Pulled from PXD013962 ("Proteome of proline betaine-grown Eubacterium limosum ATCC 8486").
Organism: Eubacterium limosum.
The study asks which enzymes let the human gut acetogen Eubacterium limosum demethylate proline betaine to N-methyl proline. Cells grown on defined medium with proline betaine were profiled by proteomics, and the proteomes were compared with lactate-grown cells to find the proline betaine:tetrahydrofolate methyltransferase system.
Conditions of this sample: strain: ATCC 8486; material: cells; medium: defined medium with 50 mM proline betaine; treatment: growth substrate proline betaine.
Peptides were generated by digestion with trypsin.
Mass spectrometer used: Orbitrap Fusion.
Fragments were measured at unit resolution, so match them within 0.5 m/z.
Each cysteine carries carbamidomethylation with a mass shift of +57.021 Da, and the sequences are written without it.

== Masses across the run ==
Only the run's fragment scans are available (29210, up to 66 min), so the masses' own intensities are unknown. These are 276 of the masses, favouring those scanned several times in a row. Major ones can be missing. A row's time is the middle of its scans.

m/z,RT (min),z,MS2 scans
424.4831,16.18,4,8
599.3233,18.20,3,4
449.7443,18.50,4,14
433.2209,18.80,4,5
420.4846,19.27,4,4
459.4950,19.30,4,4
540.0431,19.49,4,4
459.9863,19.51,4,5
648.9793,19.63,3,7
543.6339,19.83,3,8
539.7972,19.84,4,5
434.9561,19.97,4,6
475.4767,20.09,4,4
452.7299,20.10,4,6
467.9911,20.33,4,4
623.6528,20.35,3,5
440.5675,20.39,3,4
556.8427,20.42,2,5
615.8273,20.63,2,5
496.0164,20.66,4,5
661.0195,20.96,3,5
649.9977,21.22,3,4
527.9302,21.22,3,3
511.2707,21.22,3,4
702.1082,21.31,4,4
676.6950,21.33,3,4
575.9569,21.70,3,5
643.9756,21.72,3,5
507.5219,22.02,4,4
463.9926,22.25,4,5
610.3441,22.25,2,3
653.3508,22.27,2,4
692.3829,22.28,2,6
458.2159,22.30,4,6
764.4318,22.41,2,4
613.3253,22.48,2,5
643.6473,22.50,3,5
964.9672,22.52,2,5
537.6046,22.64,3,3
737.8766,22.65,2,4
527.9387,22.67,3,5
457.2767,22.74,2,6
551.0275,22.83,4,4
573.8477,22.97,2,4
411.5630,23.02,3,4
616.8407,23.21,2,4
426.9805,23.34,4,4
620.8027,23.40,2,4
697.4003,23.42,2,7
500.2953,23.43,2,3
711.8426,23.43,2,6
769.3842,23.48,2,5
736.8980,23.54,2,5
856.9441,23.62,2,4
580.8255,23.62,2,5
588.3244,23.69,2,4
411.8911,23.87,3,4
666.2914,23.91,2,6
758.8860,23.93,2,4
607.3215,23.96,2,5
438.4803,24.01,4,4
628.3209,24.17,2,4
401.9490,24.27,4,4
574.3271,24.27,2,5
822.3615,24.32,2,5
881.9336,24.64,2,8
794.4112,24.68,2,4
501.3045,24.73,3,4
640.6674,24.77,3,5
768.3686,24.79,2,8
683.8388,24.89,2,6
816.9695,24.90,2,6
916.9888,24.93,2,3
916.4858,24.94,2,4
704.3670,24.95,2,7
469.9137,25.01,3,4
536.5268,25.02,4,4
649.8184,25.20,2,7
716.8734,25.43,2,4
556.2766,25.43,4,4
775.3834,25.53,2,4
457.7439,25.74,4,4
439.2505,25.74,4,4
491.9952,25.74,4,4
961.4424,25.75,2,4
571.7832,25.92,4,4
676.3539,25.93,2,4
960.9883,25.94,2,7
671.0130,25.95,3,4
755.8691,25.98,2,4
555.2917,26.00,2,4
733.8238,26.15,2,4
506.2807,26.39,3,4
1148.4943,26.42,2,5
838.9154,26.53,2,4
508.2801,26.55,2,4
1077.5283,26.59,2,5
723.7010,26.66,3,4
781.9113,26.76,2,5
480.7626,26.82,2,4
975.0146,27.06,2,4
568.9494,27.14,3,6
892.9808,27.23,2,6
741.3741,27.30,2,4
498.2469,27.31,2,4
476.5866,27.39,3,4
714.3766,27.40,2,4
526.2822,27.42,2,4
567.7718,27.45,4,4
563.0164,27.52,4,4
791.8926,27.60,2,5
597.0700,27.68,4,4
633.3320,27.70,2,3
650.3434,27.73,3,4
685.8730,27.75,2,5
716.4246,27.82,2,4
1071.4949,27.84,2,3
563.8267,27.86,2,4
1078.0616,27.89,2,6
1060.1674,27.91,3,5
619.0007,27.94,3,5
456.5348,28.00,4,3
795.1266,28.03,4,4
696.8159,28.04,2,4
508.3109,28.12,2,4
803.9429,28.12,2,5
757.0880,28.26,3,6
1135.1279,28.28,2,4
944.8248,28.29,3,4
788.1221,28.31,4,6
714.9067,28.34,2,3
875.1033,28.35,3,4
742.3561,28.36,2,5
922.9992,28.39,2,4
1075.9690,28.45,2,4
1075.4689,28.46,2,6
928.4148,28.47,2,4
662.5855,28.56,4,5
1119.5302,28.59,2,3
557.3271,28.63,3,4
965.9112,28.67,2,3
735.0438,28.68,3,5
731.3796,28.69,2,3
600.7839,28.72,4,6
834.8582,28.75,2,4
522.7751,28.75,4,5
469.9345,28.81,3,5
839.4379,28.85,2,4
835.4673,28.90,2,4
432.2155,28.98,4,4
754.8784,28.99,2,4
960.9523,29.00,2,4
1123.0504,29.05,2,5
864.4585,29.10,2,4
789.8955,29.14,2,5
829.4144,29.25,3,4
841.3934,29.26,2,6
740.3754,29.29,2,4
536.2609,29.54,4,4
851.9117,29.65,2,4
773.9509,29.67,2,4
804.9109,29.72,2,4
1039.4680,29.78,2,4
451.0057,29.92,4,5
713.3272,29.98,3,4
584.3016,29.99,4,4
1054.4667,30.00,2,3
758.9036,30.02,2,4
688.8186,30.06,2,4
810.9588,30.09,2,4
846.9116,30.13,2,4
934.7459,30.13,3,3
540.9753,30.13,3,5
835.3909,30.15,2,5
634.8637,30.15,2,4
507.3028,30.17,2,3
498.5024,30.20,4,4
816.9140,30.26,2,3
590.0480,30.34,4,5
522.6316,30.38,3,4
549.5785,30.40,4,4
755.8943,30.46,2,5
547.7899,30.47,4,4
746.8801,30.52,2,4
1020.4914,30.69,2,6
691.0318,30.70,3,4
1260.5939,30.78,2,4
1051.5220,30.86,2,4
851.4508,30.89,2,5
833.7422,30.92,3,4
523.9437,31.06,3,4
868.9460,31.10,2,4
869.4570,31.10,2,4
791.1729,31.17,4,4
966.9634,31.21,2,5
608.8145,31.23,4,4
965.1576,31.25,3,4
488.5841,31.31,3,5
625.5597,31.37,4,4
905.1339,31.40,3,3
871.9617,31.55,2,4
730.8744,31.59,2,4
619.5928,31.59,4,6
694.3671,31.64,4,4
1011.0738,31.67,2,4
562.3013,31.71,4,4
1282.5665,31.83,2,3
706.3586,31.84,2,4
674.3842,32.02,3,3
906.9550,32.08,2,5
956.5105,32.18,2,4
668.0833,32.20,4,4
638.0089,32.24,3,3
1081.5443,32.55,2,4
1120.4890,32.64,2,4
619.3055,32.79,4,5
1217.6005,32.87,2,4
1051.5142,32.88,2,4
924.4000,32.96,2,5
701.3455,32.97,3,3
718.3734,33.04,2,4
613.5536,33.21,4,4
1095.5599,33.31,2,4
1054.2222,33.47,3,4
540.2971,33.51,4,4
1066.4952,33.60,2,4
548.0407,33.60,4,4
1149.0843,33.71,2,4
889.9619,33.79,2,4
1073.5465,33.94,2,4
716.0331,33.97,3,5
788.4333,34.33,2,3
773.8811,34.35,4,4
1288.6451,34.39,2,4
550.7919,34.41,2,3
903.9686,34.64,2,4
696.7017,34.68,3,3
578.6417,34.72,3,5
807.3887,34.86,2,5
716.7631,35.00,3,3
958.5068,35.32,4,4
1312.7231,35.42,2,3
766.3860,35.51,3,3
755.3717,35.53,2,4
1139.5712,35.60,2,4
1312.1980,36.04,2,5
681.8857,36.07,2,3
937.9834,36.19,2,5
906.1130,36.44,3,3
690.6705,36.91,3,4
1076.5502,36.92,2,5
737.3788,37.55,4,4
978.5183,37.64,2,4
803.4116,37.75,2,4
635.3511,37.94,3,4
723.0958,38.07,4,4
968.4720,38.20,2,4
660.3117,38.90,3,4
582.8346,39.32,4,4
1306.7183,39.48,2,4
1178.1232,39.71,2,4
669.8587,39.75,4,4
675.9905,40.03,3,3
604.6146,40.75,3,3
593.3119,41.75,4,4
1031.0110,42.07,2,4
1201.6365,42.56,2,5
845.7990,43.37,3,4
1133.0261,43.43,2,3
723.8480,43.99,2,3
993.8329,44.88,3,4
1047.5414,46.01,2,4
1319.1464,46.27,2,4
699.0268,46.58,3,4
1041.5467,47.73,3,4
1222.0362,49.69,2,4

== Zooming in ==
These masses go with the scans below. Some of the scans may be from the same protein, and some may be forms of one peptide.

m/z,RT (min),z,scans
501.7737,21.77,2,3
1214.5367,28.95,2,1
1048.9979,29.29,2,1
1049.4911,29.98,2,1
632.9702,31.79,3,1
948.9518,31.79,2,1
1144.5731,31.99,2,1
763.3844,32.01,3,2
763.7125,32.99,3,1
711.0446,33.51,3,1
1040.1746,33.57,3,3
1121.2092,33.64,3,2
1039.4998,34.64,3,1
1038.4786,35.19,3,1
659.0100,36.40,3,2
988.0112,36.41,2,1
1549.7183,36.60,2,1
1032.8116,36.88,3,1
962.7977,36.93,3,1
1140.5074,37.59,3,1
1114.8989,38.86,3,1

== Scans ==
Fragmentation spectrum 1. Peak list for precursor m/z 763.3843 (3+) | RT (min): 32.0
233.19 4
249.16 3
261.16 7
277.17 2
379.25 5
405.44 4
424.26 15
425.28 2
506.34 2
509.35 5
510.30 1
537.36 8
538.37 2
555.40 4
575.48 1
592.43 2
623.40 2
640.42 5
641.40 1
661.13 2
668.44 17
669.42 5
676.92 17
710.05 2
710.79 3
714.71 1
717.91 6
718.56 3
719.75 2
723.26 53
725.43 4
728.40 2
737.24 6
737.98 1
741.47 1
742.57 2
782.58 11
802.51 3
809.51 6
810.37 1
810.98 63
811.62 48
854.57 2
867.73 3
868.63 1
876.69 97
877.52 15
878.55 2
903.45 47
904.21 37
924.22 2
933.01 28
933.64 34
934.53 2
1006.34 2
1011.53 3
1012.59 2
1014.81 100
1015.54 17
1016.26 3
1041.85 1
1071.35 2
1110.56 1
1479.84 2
Assignments:
y4++: 249.16
y7: 809.51
y7++: 405.44
y9: 1011.53
y10: 1110.56
y12++: 661.13
y13++: 717.91
y14++: 782.58
y15++: 810.98
y16++: 876.69
y17++: 933.01
y18++: 1014.81
y18+++: 676.92
b2: 261.16
b3: 424.26
b4: 537.36
b5: 668.44
b6: 725.43
b13: 1479.84
a2: 233.19
a4: 509.35
a5: 640.42
b3 isotope: 425.28
b4 isotope: 538.37
b5 isotope: 669.42
y7 isotope: 810.37
y9 isotope: 1012.59
Shortlist: {"FLYIMGENPLVSDPNTNHVK": "99%"}

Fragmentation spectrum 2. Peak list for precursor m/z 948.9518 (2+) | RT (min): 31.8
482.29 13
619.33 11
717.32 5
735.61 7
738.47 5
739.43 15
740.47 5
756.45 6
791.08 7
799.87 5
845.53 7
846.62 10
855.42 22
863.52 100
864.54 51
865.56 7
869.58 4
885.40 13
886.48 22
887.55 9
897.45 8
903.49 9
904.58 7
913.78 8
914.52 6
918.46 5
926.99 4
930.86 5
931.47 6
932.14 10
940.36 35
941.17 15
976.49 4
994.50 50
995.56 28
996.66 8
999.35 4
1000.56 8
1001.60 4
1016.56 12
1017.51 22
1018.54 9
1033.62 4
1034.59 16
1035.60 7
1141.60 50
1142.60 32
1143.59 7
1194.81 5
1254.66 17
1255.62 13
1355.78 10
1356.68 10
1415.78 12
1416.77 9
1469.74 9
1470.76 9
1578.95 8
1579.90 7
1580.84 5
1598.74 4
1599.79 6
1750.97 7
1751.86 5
Assignments:
y4: 482.29
y5: 619.33
y7: 863.52
y8: 994.50
y9: 1141.60
y10: 1254.66
y11: 1355.78
y12: 1469.74
y12++: 735.61
y13: 1598.74
y13++: 799.87
b7: 756.45
b8: 903.49
b9: 1034.59
b12: 1415.78
b13: 1578.95
b15: 1750.97
y7-H2O: 845.53
y8-H2O: 976.49
y13-H2O++: 791.08
b7-H2O: 738.47
b7-NH3: 739.43
b8-NH3: 886.48
b9-H2O: 1016.56
b9-NH3: 1017.51
prec-H2O++: 940.36
b7-NH3 isotope: 740.47
y7 isotope: 864.54
b8-NH3 isotope: 887.55
y8 isotope: 995.56
b9-NH3 isotope: 1018.54
b9 isotope: 1035.60
y9 isotope: 1142.60
y10 isotope: 1255.62
y11 isotope: 1356.68
b12 isotope: 1416.77
y12 isotope: 1470.76
b13 isotope: 1579.90
b15 isotope: 1751.86
Shortlist: {"GIQENTLFMPFHYGDK": "99%"}

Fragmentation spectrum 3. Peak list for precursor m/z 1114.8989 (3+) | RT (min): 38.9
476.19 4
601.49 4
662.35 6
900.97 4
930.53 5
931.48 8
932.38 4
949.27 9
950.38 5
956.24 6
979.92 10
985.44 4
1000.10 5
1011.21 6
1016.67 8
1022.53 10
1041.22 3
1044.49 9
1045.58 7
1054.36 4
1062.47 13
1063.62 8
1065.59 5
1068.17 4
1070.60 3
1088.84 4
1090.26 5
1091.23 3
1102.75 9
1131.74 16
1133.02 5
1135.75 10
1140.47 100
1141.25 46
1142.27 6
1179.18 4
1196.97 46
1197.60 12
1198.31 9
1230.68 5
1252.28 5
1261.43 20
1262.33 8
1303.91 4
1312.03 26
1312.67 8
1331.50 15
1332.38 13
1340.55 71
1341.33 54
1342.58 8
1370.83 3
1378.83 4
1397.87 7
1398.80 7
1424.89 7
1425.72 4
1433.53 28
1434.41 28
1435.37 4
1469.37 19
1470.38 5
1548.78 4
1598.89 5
Assignments:
y5: 601.49
y8: 930.53
y19++: 1041.22
y21++: 1140.47
y22++: 1196.97
y23++: 1261.43
y24++: 1312.03
y25++: 1340.55
y26++: 1433.53
y27+++: 979.92
y28+++: 1022.53
b4: 476.19
b5: 662.35
b8: 949.27
b9: 1062.47
b25++: 1370.83
b8-H2O: 931.48
b9-H2O: 1044.49
y25-H2O++ or y25-NH3++: 1331.50
b8 isotope: 950.38
b9 isotope: 1063.62
Shortlist: {"FEQAWGTELPTNAGHTITEIVDDVDKNIVK as its M+2 isotope": "50%", "FEQAWGTELPTN(+0.98)AGHTITEIVDDVDKNIVK as its M+1 isotope": "40%"}
The extra dalton could be deamidation or an isotope peak.

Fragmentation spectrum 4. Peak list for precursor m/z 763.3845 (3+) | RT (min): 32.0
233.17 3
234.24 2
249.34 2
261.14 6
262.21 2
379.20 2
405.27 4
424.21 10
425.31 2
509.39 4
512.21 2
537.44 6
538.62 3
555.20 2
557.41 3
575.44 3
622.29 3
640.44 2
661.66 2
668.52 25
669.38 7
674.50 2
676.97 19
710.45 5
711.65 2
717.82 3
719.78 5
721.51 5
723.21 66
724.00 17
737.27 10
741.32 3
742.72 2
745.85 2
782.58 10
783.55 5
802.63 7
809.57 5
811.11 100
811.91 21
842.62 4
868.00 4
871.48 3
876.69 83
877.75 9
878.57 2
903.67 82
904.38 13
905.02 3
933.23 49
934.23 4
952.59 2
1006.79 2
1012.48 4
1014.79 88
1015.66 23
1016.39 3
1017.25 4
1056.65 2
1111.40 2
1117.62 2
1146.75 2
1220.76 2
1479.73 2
Same precursor as scan 1 and at about the same time. Recurring here: scan 1's y4++, y7, y14++, y15++, y16++, y17++, y18++ and y18+++.
Assignments:
y4++: 249.34
y7: 809.57
y14++: 782.58
y15++: 811.11
y16++: 876.69
y17++: 933.23
y18++: 1014.79
y18+++: 676.97
b2: 261.14
b3: 424.21
b4: 537.44
b5: 668.52
b13: 1479.73
a2: 233.17
a4: 509.39
a5: 640.44
b3 isotope: 425.31
b5 isotope: 669.38
Shortlist: {"FLYIMGENPLVSDPNTNHVK": "90%"}

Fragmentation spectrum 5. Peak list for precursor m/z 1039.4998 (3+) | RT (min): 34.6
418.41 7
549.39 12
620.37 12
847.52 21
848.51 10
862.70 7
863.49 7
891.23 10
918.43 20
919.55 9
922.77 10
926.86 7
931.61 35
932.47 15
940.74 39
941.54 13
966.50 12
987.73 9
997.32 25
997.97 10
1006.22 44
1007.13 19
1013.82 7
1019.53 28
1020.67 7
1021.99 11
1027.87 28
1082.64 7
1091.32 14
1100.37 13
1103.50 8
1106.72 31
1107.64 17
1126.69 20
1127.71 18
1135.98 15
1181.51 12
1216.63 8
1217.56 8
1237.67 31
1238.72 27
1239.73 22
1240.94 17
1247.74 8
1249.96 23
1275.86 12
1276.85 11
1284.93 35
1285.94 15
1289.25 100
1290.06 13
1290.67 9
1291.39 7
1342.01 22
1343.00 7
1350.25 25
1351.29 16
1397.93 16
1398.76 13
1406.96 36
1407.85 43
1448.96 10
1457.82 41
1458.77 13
Assignments:
y4: 418.41
y5: 549.39
y6: 620.37
y8: 847.52
y9: 918.43
y10: 1019.53
y11: 1106.72
y12: 1237.67
y22++: 1103.50
y24++: 1181.51
b17++: 862.70
b18++: 891.23
b19++: 940.74
b20++: 1006.22
b22++: 1100.37
b23++: 1135.98
b26++: 1284.93
b27++: 1350.25
b28++: 1406.96
b19-H2O++: 931.61
b23-H2O++: 1126.69
b26-H2O++: 1275.86
b28-H2O++: 1397.93
y8 isotope: 848.51
y9 isotope: 919.55
y10 isotope: 1020.67
y11 isotope: 1107.64
y12 isotope: 1238.72
Shortlist: {"GGIFYSMGVTQHATGTDGVMSTANLAMITGK": "99%"}

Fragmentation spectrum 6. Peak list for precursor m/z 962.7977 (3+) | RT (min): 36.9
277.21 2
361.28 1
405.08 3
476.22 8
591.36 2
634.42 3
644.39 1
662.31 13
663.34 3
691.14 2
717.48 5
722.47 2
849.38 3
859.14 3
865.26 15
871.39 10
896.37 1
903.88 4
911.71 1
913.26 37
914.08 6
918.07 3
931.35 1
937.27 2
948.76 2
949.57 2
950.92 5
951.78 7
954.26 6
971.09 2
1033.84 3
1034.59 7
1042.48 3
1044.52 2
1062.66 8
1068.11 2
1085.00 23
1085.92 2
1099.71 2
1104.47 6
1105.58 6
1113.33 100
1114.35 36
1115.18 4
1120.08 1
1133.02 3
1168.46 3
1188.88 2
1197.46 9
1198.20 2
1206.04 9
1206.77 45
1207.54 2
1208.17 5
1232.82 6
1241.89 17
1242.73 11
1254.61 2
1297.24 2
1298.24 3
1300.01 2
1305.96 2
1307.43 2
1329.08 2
Assignments:
y5: 591.36
y17++: 913.26
y20++: 1085.00
y21++: 1113.33
y23++: 1241.89
b2: 277.21
b3: 405.08
b5: 662.31
b8: 949.57
b9: 1062.66
b16++: 871.39
b19++: 1042.48
b9-H2O: 1044.52
y4 or b4: 476.22
y22++ or b22++: 1206.04
b5 isotope: 663.34
Shortlist: {"FEQAWGTELPTNAGHTITEIVDDVDK": "99%"}

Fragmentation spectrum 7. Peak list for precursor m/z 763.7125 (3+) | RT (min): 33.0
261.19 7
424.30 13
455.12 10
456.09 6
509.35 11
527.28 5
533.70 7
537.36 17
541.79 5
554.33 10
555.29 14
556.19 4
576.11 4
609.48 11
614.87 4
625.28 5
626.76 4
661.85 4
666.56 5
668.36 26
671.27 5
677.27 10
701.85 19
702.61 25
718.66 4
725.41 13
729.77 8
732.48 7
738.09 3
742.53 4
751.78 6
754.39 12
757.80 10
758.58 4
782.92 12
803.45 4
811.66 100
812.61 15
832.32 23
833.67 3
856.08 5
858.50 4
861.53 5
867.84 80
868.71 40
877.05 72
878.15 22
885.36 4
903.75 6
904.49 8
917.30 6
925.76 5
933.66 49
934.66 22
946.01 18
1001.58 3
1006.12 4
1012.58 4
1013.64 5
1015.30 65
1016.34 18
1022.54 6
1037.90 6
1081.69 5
Assignments:
y9: 1012.58
y13++: 718.66
y14++: 782.92
y15++: 811.66
y16++: 877.05
y17++: 933.66
y18++: 1015.30
y18+++: 677.27
b2: 261.19
b3: 424.30
b4: 537.36
b5: 668.36
b6: 725.41
b18++: 1022.54
a4: 509.35
prec-H2O+++: 757.80
Shortlist: {"FLYIMGENPLVSDPN(+0.98)TNHVK": "45%", "FLYIMGENPLVSDPNTN(+0.98)HVK": "45%"}
The fragments leave the site open.

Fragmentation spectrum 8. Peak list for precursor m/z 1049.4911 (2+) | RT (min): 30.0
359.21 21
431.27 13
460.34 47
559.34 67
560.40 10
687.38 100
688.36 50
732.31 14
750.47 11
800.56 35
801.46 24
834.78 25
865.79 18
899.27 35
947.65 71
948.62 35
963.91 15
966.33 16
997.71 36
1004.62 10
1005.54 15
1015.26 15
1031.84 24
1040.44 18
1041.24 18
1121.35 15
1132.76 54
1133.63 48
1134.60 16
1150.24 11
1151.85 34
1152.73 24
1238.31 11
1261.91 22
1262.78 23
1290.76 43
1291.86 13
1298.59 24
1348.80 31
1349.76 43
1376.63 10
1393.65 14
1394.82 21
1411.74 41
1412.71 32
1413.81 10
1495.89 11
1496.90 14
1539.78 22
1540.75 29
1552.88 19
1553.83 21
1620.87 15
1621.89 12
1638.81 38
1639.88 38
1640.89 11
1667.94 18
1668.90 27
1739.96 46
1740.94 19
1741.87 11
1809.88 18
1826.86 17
Assignments:
y3: 359.21
y4: 460.34
y5: 559.34
y6: 687.38
y7: 800.56
y8: 947.65
y10: 1132.76
y12: 1348.80
y13: 1495.89
y14: 1552.88
y15: 1667.94
y15++: 834.78
y16++: 899.27
b4: 431.27
b7: 750.47
b9: 966.33
b12: 1298.59
b13: 1411.74
b14: 1539.78
b15: 1638.81
b16: 1739.96
b17: 1826.86
b7-H2O: 732.31
b10-H2O: 1005.54
b13-H2O: 1393.65
b15-H2O: 1620.87
b17-NH3: 1809.88
prec-H2O++: 1040.44
y5 isotope: 560.40
y6 isotope: 688.36
y8 isotope: 948.62
y10 isotope: 1133.63
b13 isotope: 1412.71
y14 isotope: 1553.83
b15-H2O isotope: 1621.89
b15 isotope: 1639.88
b16 isotope: 1740.94
Shortlist: {"TAEEN(+0.98)GFSEGQFIQVTSPR": "85%"}

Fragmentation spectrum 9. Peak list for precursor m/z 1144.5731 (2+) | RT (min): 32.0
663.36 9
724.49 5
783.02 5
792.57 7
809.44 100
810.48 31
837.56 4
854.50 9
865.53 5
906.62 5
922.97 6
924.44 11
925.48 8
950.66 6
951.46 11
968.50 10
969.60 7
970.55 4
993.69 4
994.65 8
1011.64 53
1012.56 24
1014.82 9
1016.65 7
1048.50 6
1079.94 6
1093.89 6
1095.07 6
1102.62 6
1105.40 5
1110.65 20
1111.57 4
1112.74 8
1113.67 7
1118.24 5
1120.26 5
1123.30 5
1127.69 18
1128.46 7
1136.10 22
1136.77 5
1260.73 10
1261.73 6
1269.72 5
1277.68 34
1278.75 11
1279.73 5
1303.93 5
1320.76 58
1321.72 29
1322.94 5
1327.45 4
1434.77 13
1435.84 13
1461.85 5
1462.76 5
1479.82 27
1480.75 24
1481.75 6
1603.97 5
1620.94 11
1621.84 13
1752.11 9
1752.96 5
The same neutral mass as scan 4, in a different charge state and at about the same time. Recurring here: that scan's b13, y7 and y18++.
Assignments:
y7: 809.44
y8: 924.44
y9: 1011.64
y10: 1110.65
y12: 1320.76
y13: 1434.77
y15: 1620.94
y16: 1752.11
y18++: 1014.82
b7: 854.50
b8: 968.50
b11: 1277.68
b13: 1479.82
y7-NH3: 792.57
y8-H2O: 906.62
y9-H2O: 993.69
y9-NH3: 994.65
y15-NH3: 1603.97
b8-H2O: 950.66
b8-NH3: 951.46
b9-NH3: 1048.50
b11-NH3: 1260.73
b13-H2O: 1461.85
y7 isotope: 810.48
y8 isotope: 925.48
b8 isotope: 969.60
y9 isotope: 1012.56
y10 isotope: 1111.57
b11-NH3 isotope: 1261.73
b11 isotope: 1278.75
y12 isotope: 1321.72
y13 isotope: 1435.84
b13 isotope: 1480.75
y15 isotope: 1621.84
y16 isotope: 1752.96
Shortlist: {"FLYIMGENPLVSDPNTNHVK": "90%"}

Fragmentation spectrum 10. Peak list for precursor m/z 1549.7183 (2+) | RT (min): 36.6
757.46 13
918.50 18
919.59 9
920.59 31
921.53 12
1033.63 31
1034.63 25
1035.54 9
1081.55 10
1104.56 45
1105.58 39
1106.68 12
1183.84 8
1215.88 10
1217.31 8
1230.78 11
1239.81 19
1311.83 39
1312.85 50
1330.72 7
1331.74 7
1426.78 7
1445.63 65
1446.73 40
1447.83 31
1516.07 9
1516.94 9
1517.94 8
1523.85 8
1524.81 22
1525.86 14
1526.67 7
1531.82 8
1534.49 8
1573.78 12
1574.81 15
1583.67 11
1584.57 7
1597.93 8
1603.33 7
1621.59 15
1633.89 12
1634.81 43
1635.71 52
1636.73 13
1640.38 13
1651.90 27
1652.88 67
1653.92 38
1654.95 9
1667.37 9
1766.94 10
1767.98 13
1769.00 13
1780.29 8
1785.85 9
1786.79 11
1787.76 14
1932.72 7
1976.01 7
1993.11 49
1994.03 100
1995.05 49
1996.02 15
Assignments:
y8: 918.50
y9: 1081.55
y11: 1311.83
y12: 1426.78
y13: 1523.85
y14: 1651.90
y15: 1766.94
y17: 1993.11
b7: 757.46
b8: 920.59
b9: 1033.63
b10: 1104.56
b12: 1330.72
b13: 1445.63
b14: 1573.78
b16: 1785.85
y14-H2O: 1633.89
y17-NH3: 1976.01
b11-H2O: 1183.84
b12-H2O: 1312.85
b15-H2O: 1652.88
b16-H2O: 1767.98
y8 isotope: 919.59
b8 isotope: 921.53
b9 isotope: 1034.63
b10 isotope: 1105.58
b12 isotope: 1331.74
b13 isotope: 1446.73
b14 isotope: 1574.81
b15-H2O isotope: 1653.92
b16-H2O isotope: 1769.00
b16 isotope: 1786.79
Shortlist: {"GMFNVAHYIAPEDQPDETYPMILMTGR as its M+2 isotope": "90%"}

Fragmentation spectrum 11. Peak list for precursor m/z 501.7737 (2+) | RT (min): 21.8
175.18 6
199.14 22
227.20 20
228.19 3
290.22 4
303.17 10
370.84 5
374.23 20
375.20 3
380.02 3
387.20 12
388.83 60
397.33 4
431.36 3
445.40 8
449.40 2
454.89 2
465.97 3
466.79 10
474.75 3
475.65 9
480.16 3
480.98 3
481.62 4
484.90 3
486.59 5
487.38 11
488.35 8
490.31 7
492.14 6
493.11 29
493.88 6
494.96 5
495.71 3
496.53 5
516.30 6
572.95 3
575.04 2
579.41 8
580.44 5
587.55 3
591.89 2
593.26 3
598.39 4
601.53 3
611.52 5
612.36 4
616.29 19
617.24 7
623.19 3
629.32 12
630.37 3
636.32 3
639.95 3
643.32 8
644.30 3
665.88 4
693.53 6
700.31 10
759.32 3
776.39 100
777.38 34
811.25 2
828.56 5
Assignments:
y1: 175.18
y2: 303.17
y3: 374.23
y4: 487.38
y5: 616.29
y6: 776.39
y6++: 388.83
b2: 227.20
b3: 387.20
b4: 516.30
b5: 629.32
b6: 700.31
b7: 828.56
y5-H2O: 598.39
y6-NH3: 759.32
a2: 199.14
prec-H2O++: 493.11
y3 isotope: 375.20
y5 isotope: 617.24
b5 isotope: 630.37
y6 isotope: 777.38
Shortlist: {"IICELAQR": "99%"}

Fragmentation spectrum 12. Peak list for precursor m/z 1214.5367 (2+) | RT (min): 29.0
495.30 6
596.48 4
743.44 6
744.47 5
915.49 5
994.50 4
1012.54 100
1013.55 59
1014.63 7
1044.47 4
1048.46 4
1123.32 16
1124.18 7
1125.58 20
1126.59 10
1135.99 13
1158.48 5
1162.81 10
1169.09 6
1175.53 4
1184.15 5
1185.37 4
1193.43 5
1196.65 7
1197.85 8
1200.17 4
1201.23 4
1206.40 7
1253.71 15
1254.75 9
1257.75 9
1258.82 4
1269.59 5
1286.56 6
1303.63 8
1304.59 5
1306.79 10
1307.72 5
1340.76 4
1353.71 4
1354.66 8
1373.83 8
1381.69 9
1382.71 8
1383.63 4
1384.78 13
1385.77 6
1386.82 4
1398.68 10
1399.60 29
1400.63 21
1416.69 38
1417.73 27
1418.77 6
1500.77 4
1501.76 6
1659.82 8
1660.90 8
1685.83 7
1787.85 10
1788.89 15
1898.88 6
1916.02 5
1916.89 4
Assignments:
y5: 596.48
y6: 743.44
y8: 915.49
y9: 1012.54
y10: 1125.58
y11: 1196.65
y12: 1253.71
y13: 1384.78
y15: 1659.82
y17: 1787.85
b10: 1044.47
b11: 1175.53
b13: 1303.63
b14: 1416.69
b17: 1685.83
y9-H2O: 994.50
y18-NH3: 1898.88
b11-NH3: 1158.48
b13-NH3: 1286.56
b14-H2O: 1398.68
b14-NH3: 1399.60
y9 isotope: 1013.55
y10 isotope: 1126.59
y12 isotope: 1254.75
b13 isotope: 1304.59
y13 isotope: 1385.77
b14-NH3 isotope: 1400.63
b14 isotope: 1417.73
y15 isotope: 1660.90
Shortlist: {"GQNNVQGACDMGALPGDFTGYQK": "99%"}

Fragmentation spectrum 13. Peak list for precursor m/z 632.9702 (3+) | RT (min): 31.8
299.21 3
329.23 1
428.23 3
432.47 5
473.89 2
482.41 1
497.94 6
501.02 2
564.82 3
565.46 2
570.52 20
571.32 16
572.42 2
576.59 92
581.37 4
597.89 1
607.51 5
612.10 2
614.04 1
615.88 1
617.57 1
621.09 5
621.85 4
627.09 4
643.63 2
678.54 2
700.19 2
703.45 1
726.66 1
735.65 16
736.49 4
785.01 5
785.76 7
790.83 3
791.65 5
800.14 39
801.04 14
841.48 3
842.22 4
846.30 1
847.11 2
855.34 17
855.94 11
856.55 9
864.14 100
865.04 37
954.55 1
Assignments:
y8++: 497.94
y11++: 678.54
y12++: 735.65
y13++: 800.14
y14++: 864.14
y14+++: 576.59
b3: 299.21
b4: 428.23
y14-NH3++ or y14-H2O++: 855.34
prec-H2O+++: 627.09
Shortlist: {"GIQENTLFMPFHYGDK": "99%"}

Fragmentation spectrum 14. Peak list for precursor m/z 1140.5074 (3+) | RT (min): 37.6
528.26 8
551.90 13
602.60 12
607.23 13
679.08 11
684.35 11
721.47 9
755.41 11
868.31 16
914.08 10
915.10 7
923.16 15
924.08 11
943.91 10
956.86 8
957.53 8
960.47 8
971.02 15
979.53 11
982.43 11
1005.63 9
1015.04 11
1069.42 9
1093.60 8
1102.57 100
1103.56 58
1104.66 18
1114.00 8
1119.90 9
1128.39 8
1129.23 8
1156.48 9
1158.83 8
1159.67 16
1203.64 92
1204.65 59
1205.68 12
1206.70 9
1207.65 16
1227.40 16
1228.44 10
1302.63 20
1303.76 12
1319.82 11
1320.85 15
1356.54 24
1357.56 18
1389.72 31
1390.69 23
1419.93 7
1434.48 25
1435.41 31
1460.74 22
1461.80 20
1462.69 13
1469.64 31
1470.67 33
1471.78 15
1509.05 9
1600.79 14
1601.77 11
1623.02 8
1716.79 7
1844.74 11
Assignments:
y4: 528.26
y6: 684.35
y7: 755.41
y9: 1005.63
y10: 1102.57
y10++: 551.90
y11: 1203.64
y11++: 602.60
y12: 1302.63
y13: 1389.72
y14: 1460.74
b22++: 1159.67
y27-H2O++: 1470.67
y10 isotope: 1103.56
y11 isotope: 1204.65
y12 isotope: 1303.76
y13 isotope: 1390.69
y14 isotope: 1461.80
Shortlist: {"MGSEGFNFNSSAEIMDEIASVTPSYAGVSHER": "90%"}

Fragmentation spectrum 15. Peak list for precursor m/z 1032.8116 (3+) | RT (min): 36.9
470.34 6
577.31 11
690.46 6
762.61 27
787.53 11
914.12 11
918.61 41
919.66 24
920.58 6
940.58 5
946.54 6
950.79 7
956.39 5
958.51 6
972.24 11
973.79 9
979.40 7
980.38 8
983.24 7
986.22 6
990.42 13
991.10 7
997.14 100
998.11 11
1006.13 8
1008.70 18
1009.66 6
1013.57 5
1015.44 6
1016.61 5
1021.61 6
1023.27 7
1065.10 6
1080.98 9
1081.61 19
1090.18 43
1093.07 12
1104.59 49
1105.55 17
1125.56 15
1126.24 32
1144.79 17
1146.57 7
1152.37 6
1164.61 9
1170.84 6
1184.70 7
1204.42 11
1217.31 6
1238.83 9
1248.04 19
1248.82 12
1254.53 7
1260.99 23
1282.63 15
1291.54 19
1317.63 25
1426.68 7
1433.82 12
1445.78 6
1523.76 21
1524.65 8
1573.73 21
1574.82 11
Assignments:
y5: 577.31
y6: 690.46
y8: 918.61
y9: 1081.61
y12: 1426.68
y13: 1523.76
y13++: 762.61
y17++: 997.14
y20++: 1170.84
b10: 1104.59
b14: 1573.73
b14++: 787.53
b18++: 1008.70
b19++: 1090.18
b21++: 1204.42
b22++: 1260.99
y10-H2O: 1164.61
b9-H2O: 1015.44
b11-NH3: 1184.70
b19-H2O++: 1080.98
y8 isotope: 919.66
b10 isotope: 1105.55
y13 isotope: 1524.65
b14 isotope: 1574.82
Shortlist: {"GMFNVAHYIAPEDQPDETYPMILMTGR": "90%"}

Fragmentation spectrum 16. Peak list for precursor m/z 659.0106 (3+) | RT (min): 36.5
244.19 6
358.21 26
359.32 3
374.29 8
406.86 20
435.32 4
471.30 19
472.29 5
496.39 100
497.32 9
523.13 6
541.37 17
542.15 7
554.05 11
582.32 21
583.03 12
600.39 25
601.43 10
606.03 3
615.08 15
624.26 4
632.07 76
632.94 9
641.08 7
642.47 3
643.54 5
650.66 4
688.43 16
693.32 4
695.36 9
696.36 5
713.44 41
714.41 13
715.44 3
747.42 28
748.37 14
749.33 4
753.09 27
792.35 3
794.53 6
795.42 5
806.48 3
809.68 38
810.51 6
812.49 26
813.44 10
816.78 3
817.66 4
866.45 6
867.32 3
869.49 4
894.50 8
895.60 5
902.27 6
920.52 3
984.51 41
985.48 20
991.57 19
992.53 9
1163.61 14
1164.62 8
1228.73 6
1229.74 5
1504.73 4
Assignments:
y2: 244.19
y3: 358.21
y5: 600.39
y6: 747.42
y6++: 374.29
y7: 894.50
y8: 991.57
y8++: 496.39
y9++: 554.05
y10: 1163.61
y11++: 632.07
y16++: 902.27
b7: 713.44
b8: 812.49
b8++: 406.86
b9: 869.49
b9++: 435.32
b10: 984.51
b11++: 541.37
b12: 1228.73
b12++: 615.08
b15++: 809.68
b16++: 866.45
b7-H2O: 695.36
b8-H2O: 794.53
b12-H2O++: 606.03
y4 or b5: 471.30
y12++ or b13++: 688.43
y13++ or b14++: 753.09
y3 isotope: 359.32
y5 isotope: 601.43
b7 isotope: 714.41
y6 isotope: 748.37
b8 isotope: 813.44
y7 isotope: 895.60
b10 isotope: 985.48
y8 isotope: 992.53
y10 isotope: 1164.62
b12 isotope: 1229.74
Shortlist: {"TAGIQEIVGDPFFEINPK": "99%"}

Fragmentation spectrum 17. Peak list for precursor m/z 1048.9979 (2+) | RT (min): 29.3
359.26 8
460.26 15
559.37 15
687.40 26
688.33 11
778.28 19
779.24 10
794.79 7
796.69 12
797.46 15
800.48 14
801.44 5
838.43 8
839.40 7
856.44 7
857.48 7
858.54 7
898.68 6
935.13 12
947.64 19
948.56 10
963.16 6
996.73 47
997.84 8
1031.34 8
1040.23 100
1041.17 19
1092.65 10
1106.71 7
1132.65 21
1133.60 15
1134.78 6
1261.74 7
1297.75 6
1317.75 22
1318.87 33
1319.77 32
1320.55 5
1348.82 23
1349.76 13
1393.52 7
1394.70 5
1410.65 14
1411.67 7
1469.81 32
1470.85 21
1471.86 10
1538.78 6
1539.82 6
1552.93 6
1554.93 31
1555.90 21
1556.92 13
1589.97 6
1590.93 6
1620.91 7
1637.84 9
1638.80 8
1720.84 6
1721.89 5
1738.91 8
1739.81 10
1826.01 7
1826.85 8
Against scan 8, this peptide measures about 0.99 Da lighter. Shared peaks include that scan's y4, y5, y6, y7, y8, y10, y12 and y14.
Assignments:
y3: 359.26
y4: 460.26
y5: 559.37
y6: 687.40
y7: 800.48
y8: 947.64
y10: 1132.65
y11: 1261.74
y12: 1348.82
y14: 1552.93
y16++: 898.68
y17++: 963.16
b12: 1297.75
b13: 1410.65
b14: 1538.78
b15: 1637.84
b16: 1738.91
b17: 1826.01
b13-NH3: 1393.52
b16-H2O: 1720.84
prec-H2O++: 1040.23
y6 isotope: 688.33
y7 isotope: 801.44
y8 isotope: 948.56
y10 isotope: 1133.60
y12 isotope: 1349.76
b13-NH3 isotope: 1394.70
b13 isotope: 1411.67
b14 isotope: 1539.82
b15 isotope: 1638.80
b16 isotope: 1739.81
b17 isotope: 1826.85
Shortlist: {"TAEENGFSEGQFIQVTSPR": "99%"}

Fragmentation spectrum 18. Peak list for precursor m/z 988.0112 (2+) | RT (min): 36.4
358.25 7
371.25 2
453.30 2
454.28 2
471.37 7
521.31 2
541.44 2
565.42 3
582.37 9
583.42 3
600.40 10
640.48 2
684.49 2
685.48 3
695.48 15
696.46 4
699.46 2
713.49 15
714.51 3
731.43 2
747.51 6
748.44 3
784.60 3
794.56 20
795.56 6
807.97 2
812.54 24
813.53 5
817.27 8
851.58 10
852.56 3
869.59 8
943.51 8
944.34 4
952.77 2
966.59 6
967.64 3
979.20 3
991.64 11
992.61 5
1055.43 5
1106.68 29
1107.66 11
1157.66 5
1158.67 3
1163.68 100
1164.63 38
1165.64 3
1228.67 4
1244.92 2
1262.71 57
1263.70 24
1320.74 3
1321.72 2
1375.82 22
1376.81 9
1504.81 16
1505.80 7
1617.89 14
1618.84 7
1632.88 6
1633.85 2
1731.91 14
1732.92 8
The same neutral mass as scan 16, in a different charge state and at about the same time. Recurring here: that scan's b7, b8, b9, b12, y3, y6, y8 and y10.
Assignments:
y3: 358.25
y6: 747.51
y8: 991.64
y9: 1106.68
y10: 1163.68
y11: 1262.71
y14: 1632.88
b7: 713.49
b8: 812.54
b9: 869.59
b12: 1228.67
b15: 1617.89
b16: 1731.91
y14-H2O++: 807.97
b5-H2O: 453.30
b5-NH3: 454.28
b7-H2O: 695.48
b8-H2O: 794.56
b9-H2O: 851.58
b10-H2O: 966.59
a7: 685.48
a8: 784.60
b6-H2O or y5-H2O: 582.37
b6 or y5: 600.40
y12 or b13: 1375.82
y13 or b14: 1504.81
prec-H2O++: 979.20
b7 isotope: 714.51
y6 isotope: 748.44
b8 isotope: 813.53
y8 isotope: 992.61
y9 isotope: 1107.66
y10 isotope: 1164.63
y11 isotope: 1263.70
b15 isotope: 1618.84
y14 isotope: 1633.85
b16 isotope: 1732.92
Shortlist: {"TAGIQEIVGDPFFEINPK": "99%"}

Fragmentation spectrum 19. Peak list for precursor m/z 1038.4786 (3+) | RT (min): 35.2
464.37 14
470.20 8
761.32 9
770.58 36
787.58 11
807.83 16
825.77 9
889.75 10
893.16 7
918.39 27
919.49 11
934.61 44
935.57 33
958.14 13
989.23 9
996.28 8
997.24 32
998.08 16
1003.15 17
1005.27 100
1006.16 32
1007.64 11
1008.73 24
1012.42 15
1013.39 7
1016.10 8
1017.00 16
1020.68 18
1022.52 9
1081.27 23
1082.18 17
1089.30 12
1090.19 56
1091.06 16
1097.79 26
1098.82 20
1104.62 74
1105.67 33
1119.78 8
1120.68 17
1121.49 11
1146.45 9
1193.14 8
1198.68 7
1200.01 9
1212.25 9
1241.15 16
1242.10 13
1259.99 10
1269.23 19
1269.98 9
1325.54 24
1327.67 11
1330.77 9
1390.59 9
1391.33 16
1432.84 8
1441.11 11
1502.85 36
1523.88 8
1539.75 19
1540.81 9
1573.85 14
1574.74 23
Assignments:
y4: 464.37
y8: 934.61
y10: 1198.68
y11: 1327.67
y13: 1539.75
y13++: 770.58
y17++: 1005.27
b10: 1104.62
b12: 1330.77
b14: 1573.85
b14++: 787.58
b17++: 958.14
b18++: 1008.73
b19++: 1090.19
b21++: 1212.25
b23++: 1325.54
b24++: 1390.59
b25++: 1441.11
b19-H2O++: 1081.27
y8 isotope: 935.57
b10 isotope: 1105.67
y13 isotope: 1540.81
Shortlist: {"GMFNVAHYIAPEDQPDETYPM(+15.99)ILMTGR as its M+1 isotope": "85%"}

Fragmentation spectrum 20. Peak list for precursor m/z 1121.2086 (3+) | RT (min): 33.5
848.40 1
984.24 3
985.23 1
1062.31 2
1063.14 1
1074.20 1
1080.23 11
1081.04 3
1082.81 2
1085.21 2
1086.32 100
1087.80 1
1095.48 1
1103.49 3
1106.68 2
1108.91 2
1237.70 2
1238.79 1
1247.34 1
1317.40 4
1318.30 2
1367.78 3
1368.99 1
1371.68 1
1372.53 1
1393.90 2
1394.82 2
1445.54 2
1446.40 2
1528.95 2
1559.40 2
Assignments:
y12: 1237.70
y14: 1393.90
y22++: 1103.49
b19++: 984.24
b13-NH3: 1367.78
y12 isotope: 1238.79
y14 isotope: 1394.82
Shortlist: {"DKGGIFYSMGVTQHATGTDGVMSTANLAMITGK as its M+2 isotope": "55%"}

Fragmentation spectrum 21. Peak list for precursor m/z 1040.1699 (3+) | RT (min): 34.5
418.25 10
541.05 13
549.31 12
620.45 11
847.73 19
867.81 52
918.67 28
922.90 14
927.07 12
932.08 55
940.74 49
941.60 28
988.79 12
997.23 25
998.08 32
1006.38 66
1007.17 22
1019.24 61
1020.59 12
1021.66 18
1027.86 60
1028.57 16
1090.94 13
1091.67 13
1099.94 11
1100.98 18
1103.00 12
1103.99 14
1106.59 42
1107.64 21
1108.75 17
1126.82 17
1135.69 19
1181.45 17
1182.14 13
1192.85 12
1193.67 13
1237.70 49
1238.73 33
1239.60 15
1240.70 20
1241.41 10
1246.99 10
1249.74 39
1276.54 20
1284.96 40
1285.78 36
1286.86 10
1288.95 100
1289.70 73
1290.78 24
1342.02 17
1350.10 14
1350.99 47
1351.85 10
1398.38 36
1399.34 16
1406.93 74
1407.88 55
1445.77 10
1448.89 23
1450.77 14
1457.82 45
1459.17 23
Assignments:
y4: 418.25
y5: 549.31
y6: 620.45
y8: 847.73
y9: 918.67
y11: 1106.59
y12: 1237.70
y20++: 988.79
y22++: 1103.00
y24++: 1181.45
y25++: 1246.99
b14: 1450.77
b19++: 940.74
b20++: 1006.38
b22++: 1099.94
b23++: 1135.69
b24++: 1192.85
b26++: 1284.96
b27++: 1350.10
b28++: 1406.93
b20-H2O++: 997.23
y11 isotope: 1107.64
y12 isotope: 1238.73
Shortlist: {"GGIFYSMGVTQHATGTDGVMSTANLAMITGK as its M+2 isotope": "90%", "GGIFYSMGVTQ(+0.98)HATGTDGVMSTANLAMITGK as its M+1 isotope": "5%"}
The extra dalton could be deamidation or an isotope peak.

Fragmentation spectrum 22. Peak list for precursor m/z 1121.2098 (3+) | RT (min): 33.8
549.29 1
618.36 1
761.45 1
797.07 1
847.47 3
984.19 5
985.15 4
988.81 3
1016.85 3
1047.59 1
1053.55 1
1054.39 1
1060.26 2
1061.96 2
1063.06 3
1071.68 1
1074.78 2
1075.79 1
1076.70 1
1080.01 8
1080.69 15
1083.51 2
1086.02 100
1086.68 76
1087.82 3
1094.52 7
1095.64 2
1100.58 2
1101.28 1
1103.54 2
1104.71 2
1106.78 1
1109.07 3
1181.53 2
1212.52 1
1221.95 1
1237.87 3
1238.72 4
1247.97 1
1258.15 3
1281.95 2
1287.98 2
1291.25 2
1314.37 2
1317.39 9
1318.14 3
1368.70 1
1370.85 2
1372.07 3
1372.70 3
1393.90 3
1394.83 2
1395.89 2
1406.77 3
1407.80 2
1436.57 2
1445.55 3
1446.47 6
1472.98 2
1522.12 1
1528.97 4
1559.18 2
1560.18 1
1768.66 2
Assignments:
y27++: 1372.07
y28++: 1445.55
y31++: 1559.18
b16++: 847.47
b19++: 984.19
b21++: 1061.96
b28++: 1406.77
b30++: 1528.97
y22-H2O++: 1094.52
Shortlist: {"DKGGIFYSMGVTQHATGTDGVMSTAN(+0.98)LAMITGK as its M+1 isotope": "70%", "DKGGIFYSMGVTQHATGTDGVMSTANLAMITGK as its M+2 isotope": "15%"}
The extra dalton could be deamidation or an isotope peak.

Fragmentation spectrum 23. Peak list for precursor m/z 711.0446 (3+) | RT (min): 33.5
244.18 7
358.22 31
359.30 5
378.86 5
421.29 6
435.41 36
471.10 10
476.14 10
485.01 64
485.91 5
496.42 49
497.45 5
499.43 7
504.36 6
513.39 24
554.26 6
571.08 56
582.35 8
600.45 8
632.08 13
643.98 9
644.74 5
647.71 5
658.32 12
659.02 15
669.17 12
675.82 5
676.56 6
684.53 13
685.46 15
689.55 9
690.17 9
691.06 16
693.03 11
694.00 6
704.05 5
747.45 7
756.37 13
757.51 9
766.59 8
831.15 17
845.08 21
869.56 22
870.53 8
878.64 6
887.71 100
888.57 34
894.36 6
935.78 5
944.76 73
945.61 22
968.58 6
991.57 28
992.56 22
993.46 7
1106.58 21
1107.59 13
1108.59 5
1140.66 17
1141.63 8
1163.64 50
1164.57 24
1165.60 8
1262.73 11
Against scan 16, the neutral mass is about 156.10 Da heavier. The peaks in common include scan 16's y2, y3, y5, y6, y8, y8++, y10 and y11++. Shifted by that mass, divided by the ion's charge: scan 16's b7 to 869.56 (b8 here), b8 to 968.58 (b9 here), b8++ to 485.01 (b9++ here), b9++ to 513.39 (b10++ here), b10 to 1140.66 (b11 here).
Assignments:
y2: 244.18
y3: 358.22
y5: 600.45
y6: 747.45
y8: 991.57
y8++: 496.42
y9: 1106.58
y10: 1163.64
y11: 1262.73
y11++: 632.08
b5: 499.43
b7: 756.37
b7++: 378.86
b8: 869.56
b8++: 435.41
b9: 968.58
b9++: 485.01
b10++: 513.39
b11: 1140.66
b11++: 571.08
b13++: 693.03
b14++: 766.59
b15++: 831.15
b16++: 887.71
b17++: 944.76
b10-H2O++: 504.36
b16-H2O++: 878.64
y10++ or y5-H2O: 582.35
y3 isotope: 359.30
b8 isotope: 870.53
y8 isotope: 992.56
y9 isotope: 1107.59
b11 isotope: 1141.63
y10 isotope: 1164.57
Shortlist: {"RTAGIQEIVGDPFFEINPK": "99%"}

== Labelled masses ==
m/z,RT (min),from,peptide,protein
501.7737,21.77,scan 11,IICELAQR,Formate dehydrogenase subunit alpha (A0AAC9QV84)
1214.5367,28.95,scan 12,GQNNVQGACDMGALPGDFTGYQK,Formate dehydrogenase subunit alpha (A0AAC9QV84)
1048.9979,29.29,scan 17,TAEENGFSEGQFIQVTSPR,Formate dehydrogenase subunit alpha (A0AAC9QV84)
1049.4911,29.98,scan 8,TAEEN(+0.98)GFSEGQFIQVTSPR,Formate dehydrogenase subunit alpha (A0AAC9QV84)
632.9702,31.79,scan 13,GIQENTLFMPFHYGDK,Formate dehydrogenase subunit alpha (A0AAC9QV84)
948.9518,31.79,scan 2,GIQENTLFMPFHYGDK,Formate dehydrogenase subunit alpha (A0AAC9QV84)
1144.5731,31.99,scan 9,FLYIMGENPLVSDPNTNHVK,Formate dehydrogenase subunit alpha (A0AAC9QV84)
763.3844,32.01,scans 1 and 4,FLYIMGENPLVSDPNTNHVK,Formate dehydrogenase subunit alpha (A0AAC9QV84)
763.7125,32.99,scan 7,FLYIMGENPLVSDPN(+0.98)TNHVK (site uncertain),Formate dehydrogenase subunit alpha (A0AAC9QV84)
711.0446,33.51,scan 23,RTAGIQEIVGDPFFEINPK,Formate dehydrogenase subunit alpha (A0AAC9QV84)
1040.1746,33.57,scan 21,GGIFYSMGVTQHATGTDGVMSTANLAMITGK as its M+2 isotope,Formate dehydrogenase subunit alpha (A0AAC9QV84)
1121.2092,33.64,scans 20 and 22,DKGGIFYSMGVTQHATGTDGVMSTAN(+0.98)LAMITGK as its M+1 isotope (uncertain),Formate dehydrogenase subunit alpha (A0AAC9QV84)
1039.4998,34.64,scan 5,GGIFYSMGVTQHATGTDGVMSTANLAMITGK,Formate dehydrogenase subunit alpha (A0AAC9QV84)
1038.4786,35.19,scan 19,GMFNVAHYIAPEDQPDETYPM(+15.99)ILMTGR as its M+1 isotope,Formate dehydrogenase subunit alpha (A0AAC9QV84)
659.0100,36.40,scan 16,TAGIQEIVGDPFFEINPK,Formate dehydrogenase subunit alpha (A0AAC9QV84)
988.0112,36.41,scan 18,TAGIQEIVGDPFFEINPK,Formate dehydrogenase subunit alpha (A0AAC9QV84)
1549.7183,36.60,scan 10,GMFNVAHYIAPEDQPDETYPMILMTGR as its M+2 isotope,Formate dehydrogenase subunit alpha (A0AAC9QV84)
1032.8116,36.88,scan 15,GMFNVAHYIAPEDQPDETYPMILMTGR,Formate dehydrogenase subunit alpha (A0AAC9QV84)
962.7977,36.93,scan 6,FEQAWGTELPTNAGHTITEIVDDVDK,Formate dehydrogenase subunit alpha (A0AAC9QV84)
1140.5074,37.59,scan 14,MGSEGFNFNSSAEIMDEIASVTPSYAGVSHER,Formate dehydrogenase subunit alpha (A0AAC9QV84)
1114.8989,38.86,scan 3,FEQAWGTELPTNAGHTITEIVDDVDKNIVK as its M+2 isotope (uncertain),Formate dehydrogenase subunit alpha (A0AAC9QV84)

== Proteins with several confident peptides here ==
- Scans 1, 2, 3, 4, 5, 6, 7, 8, 9, 10, 11, 12, 13, 14, 15, 16, 17, 18, 19, 21, 22 and 23: 13 peptides of Formate dehydrogenase subunit alpha (B2M23_12645, A0AAC9QV84). These scans cover residues 500-532, 545-567, 577-626, 691-730, 762-788, 801-838 and 850-865 of its 895 residues. Scan 20 may belong here too.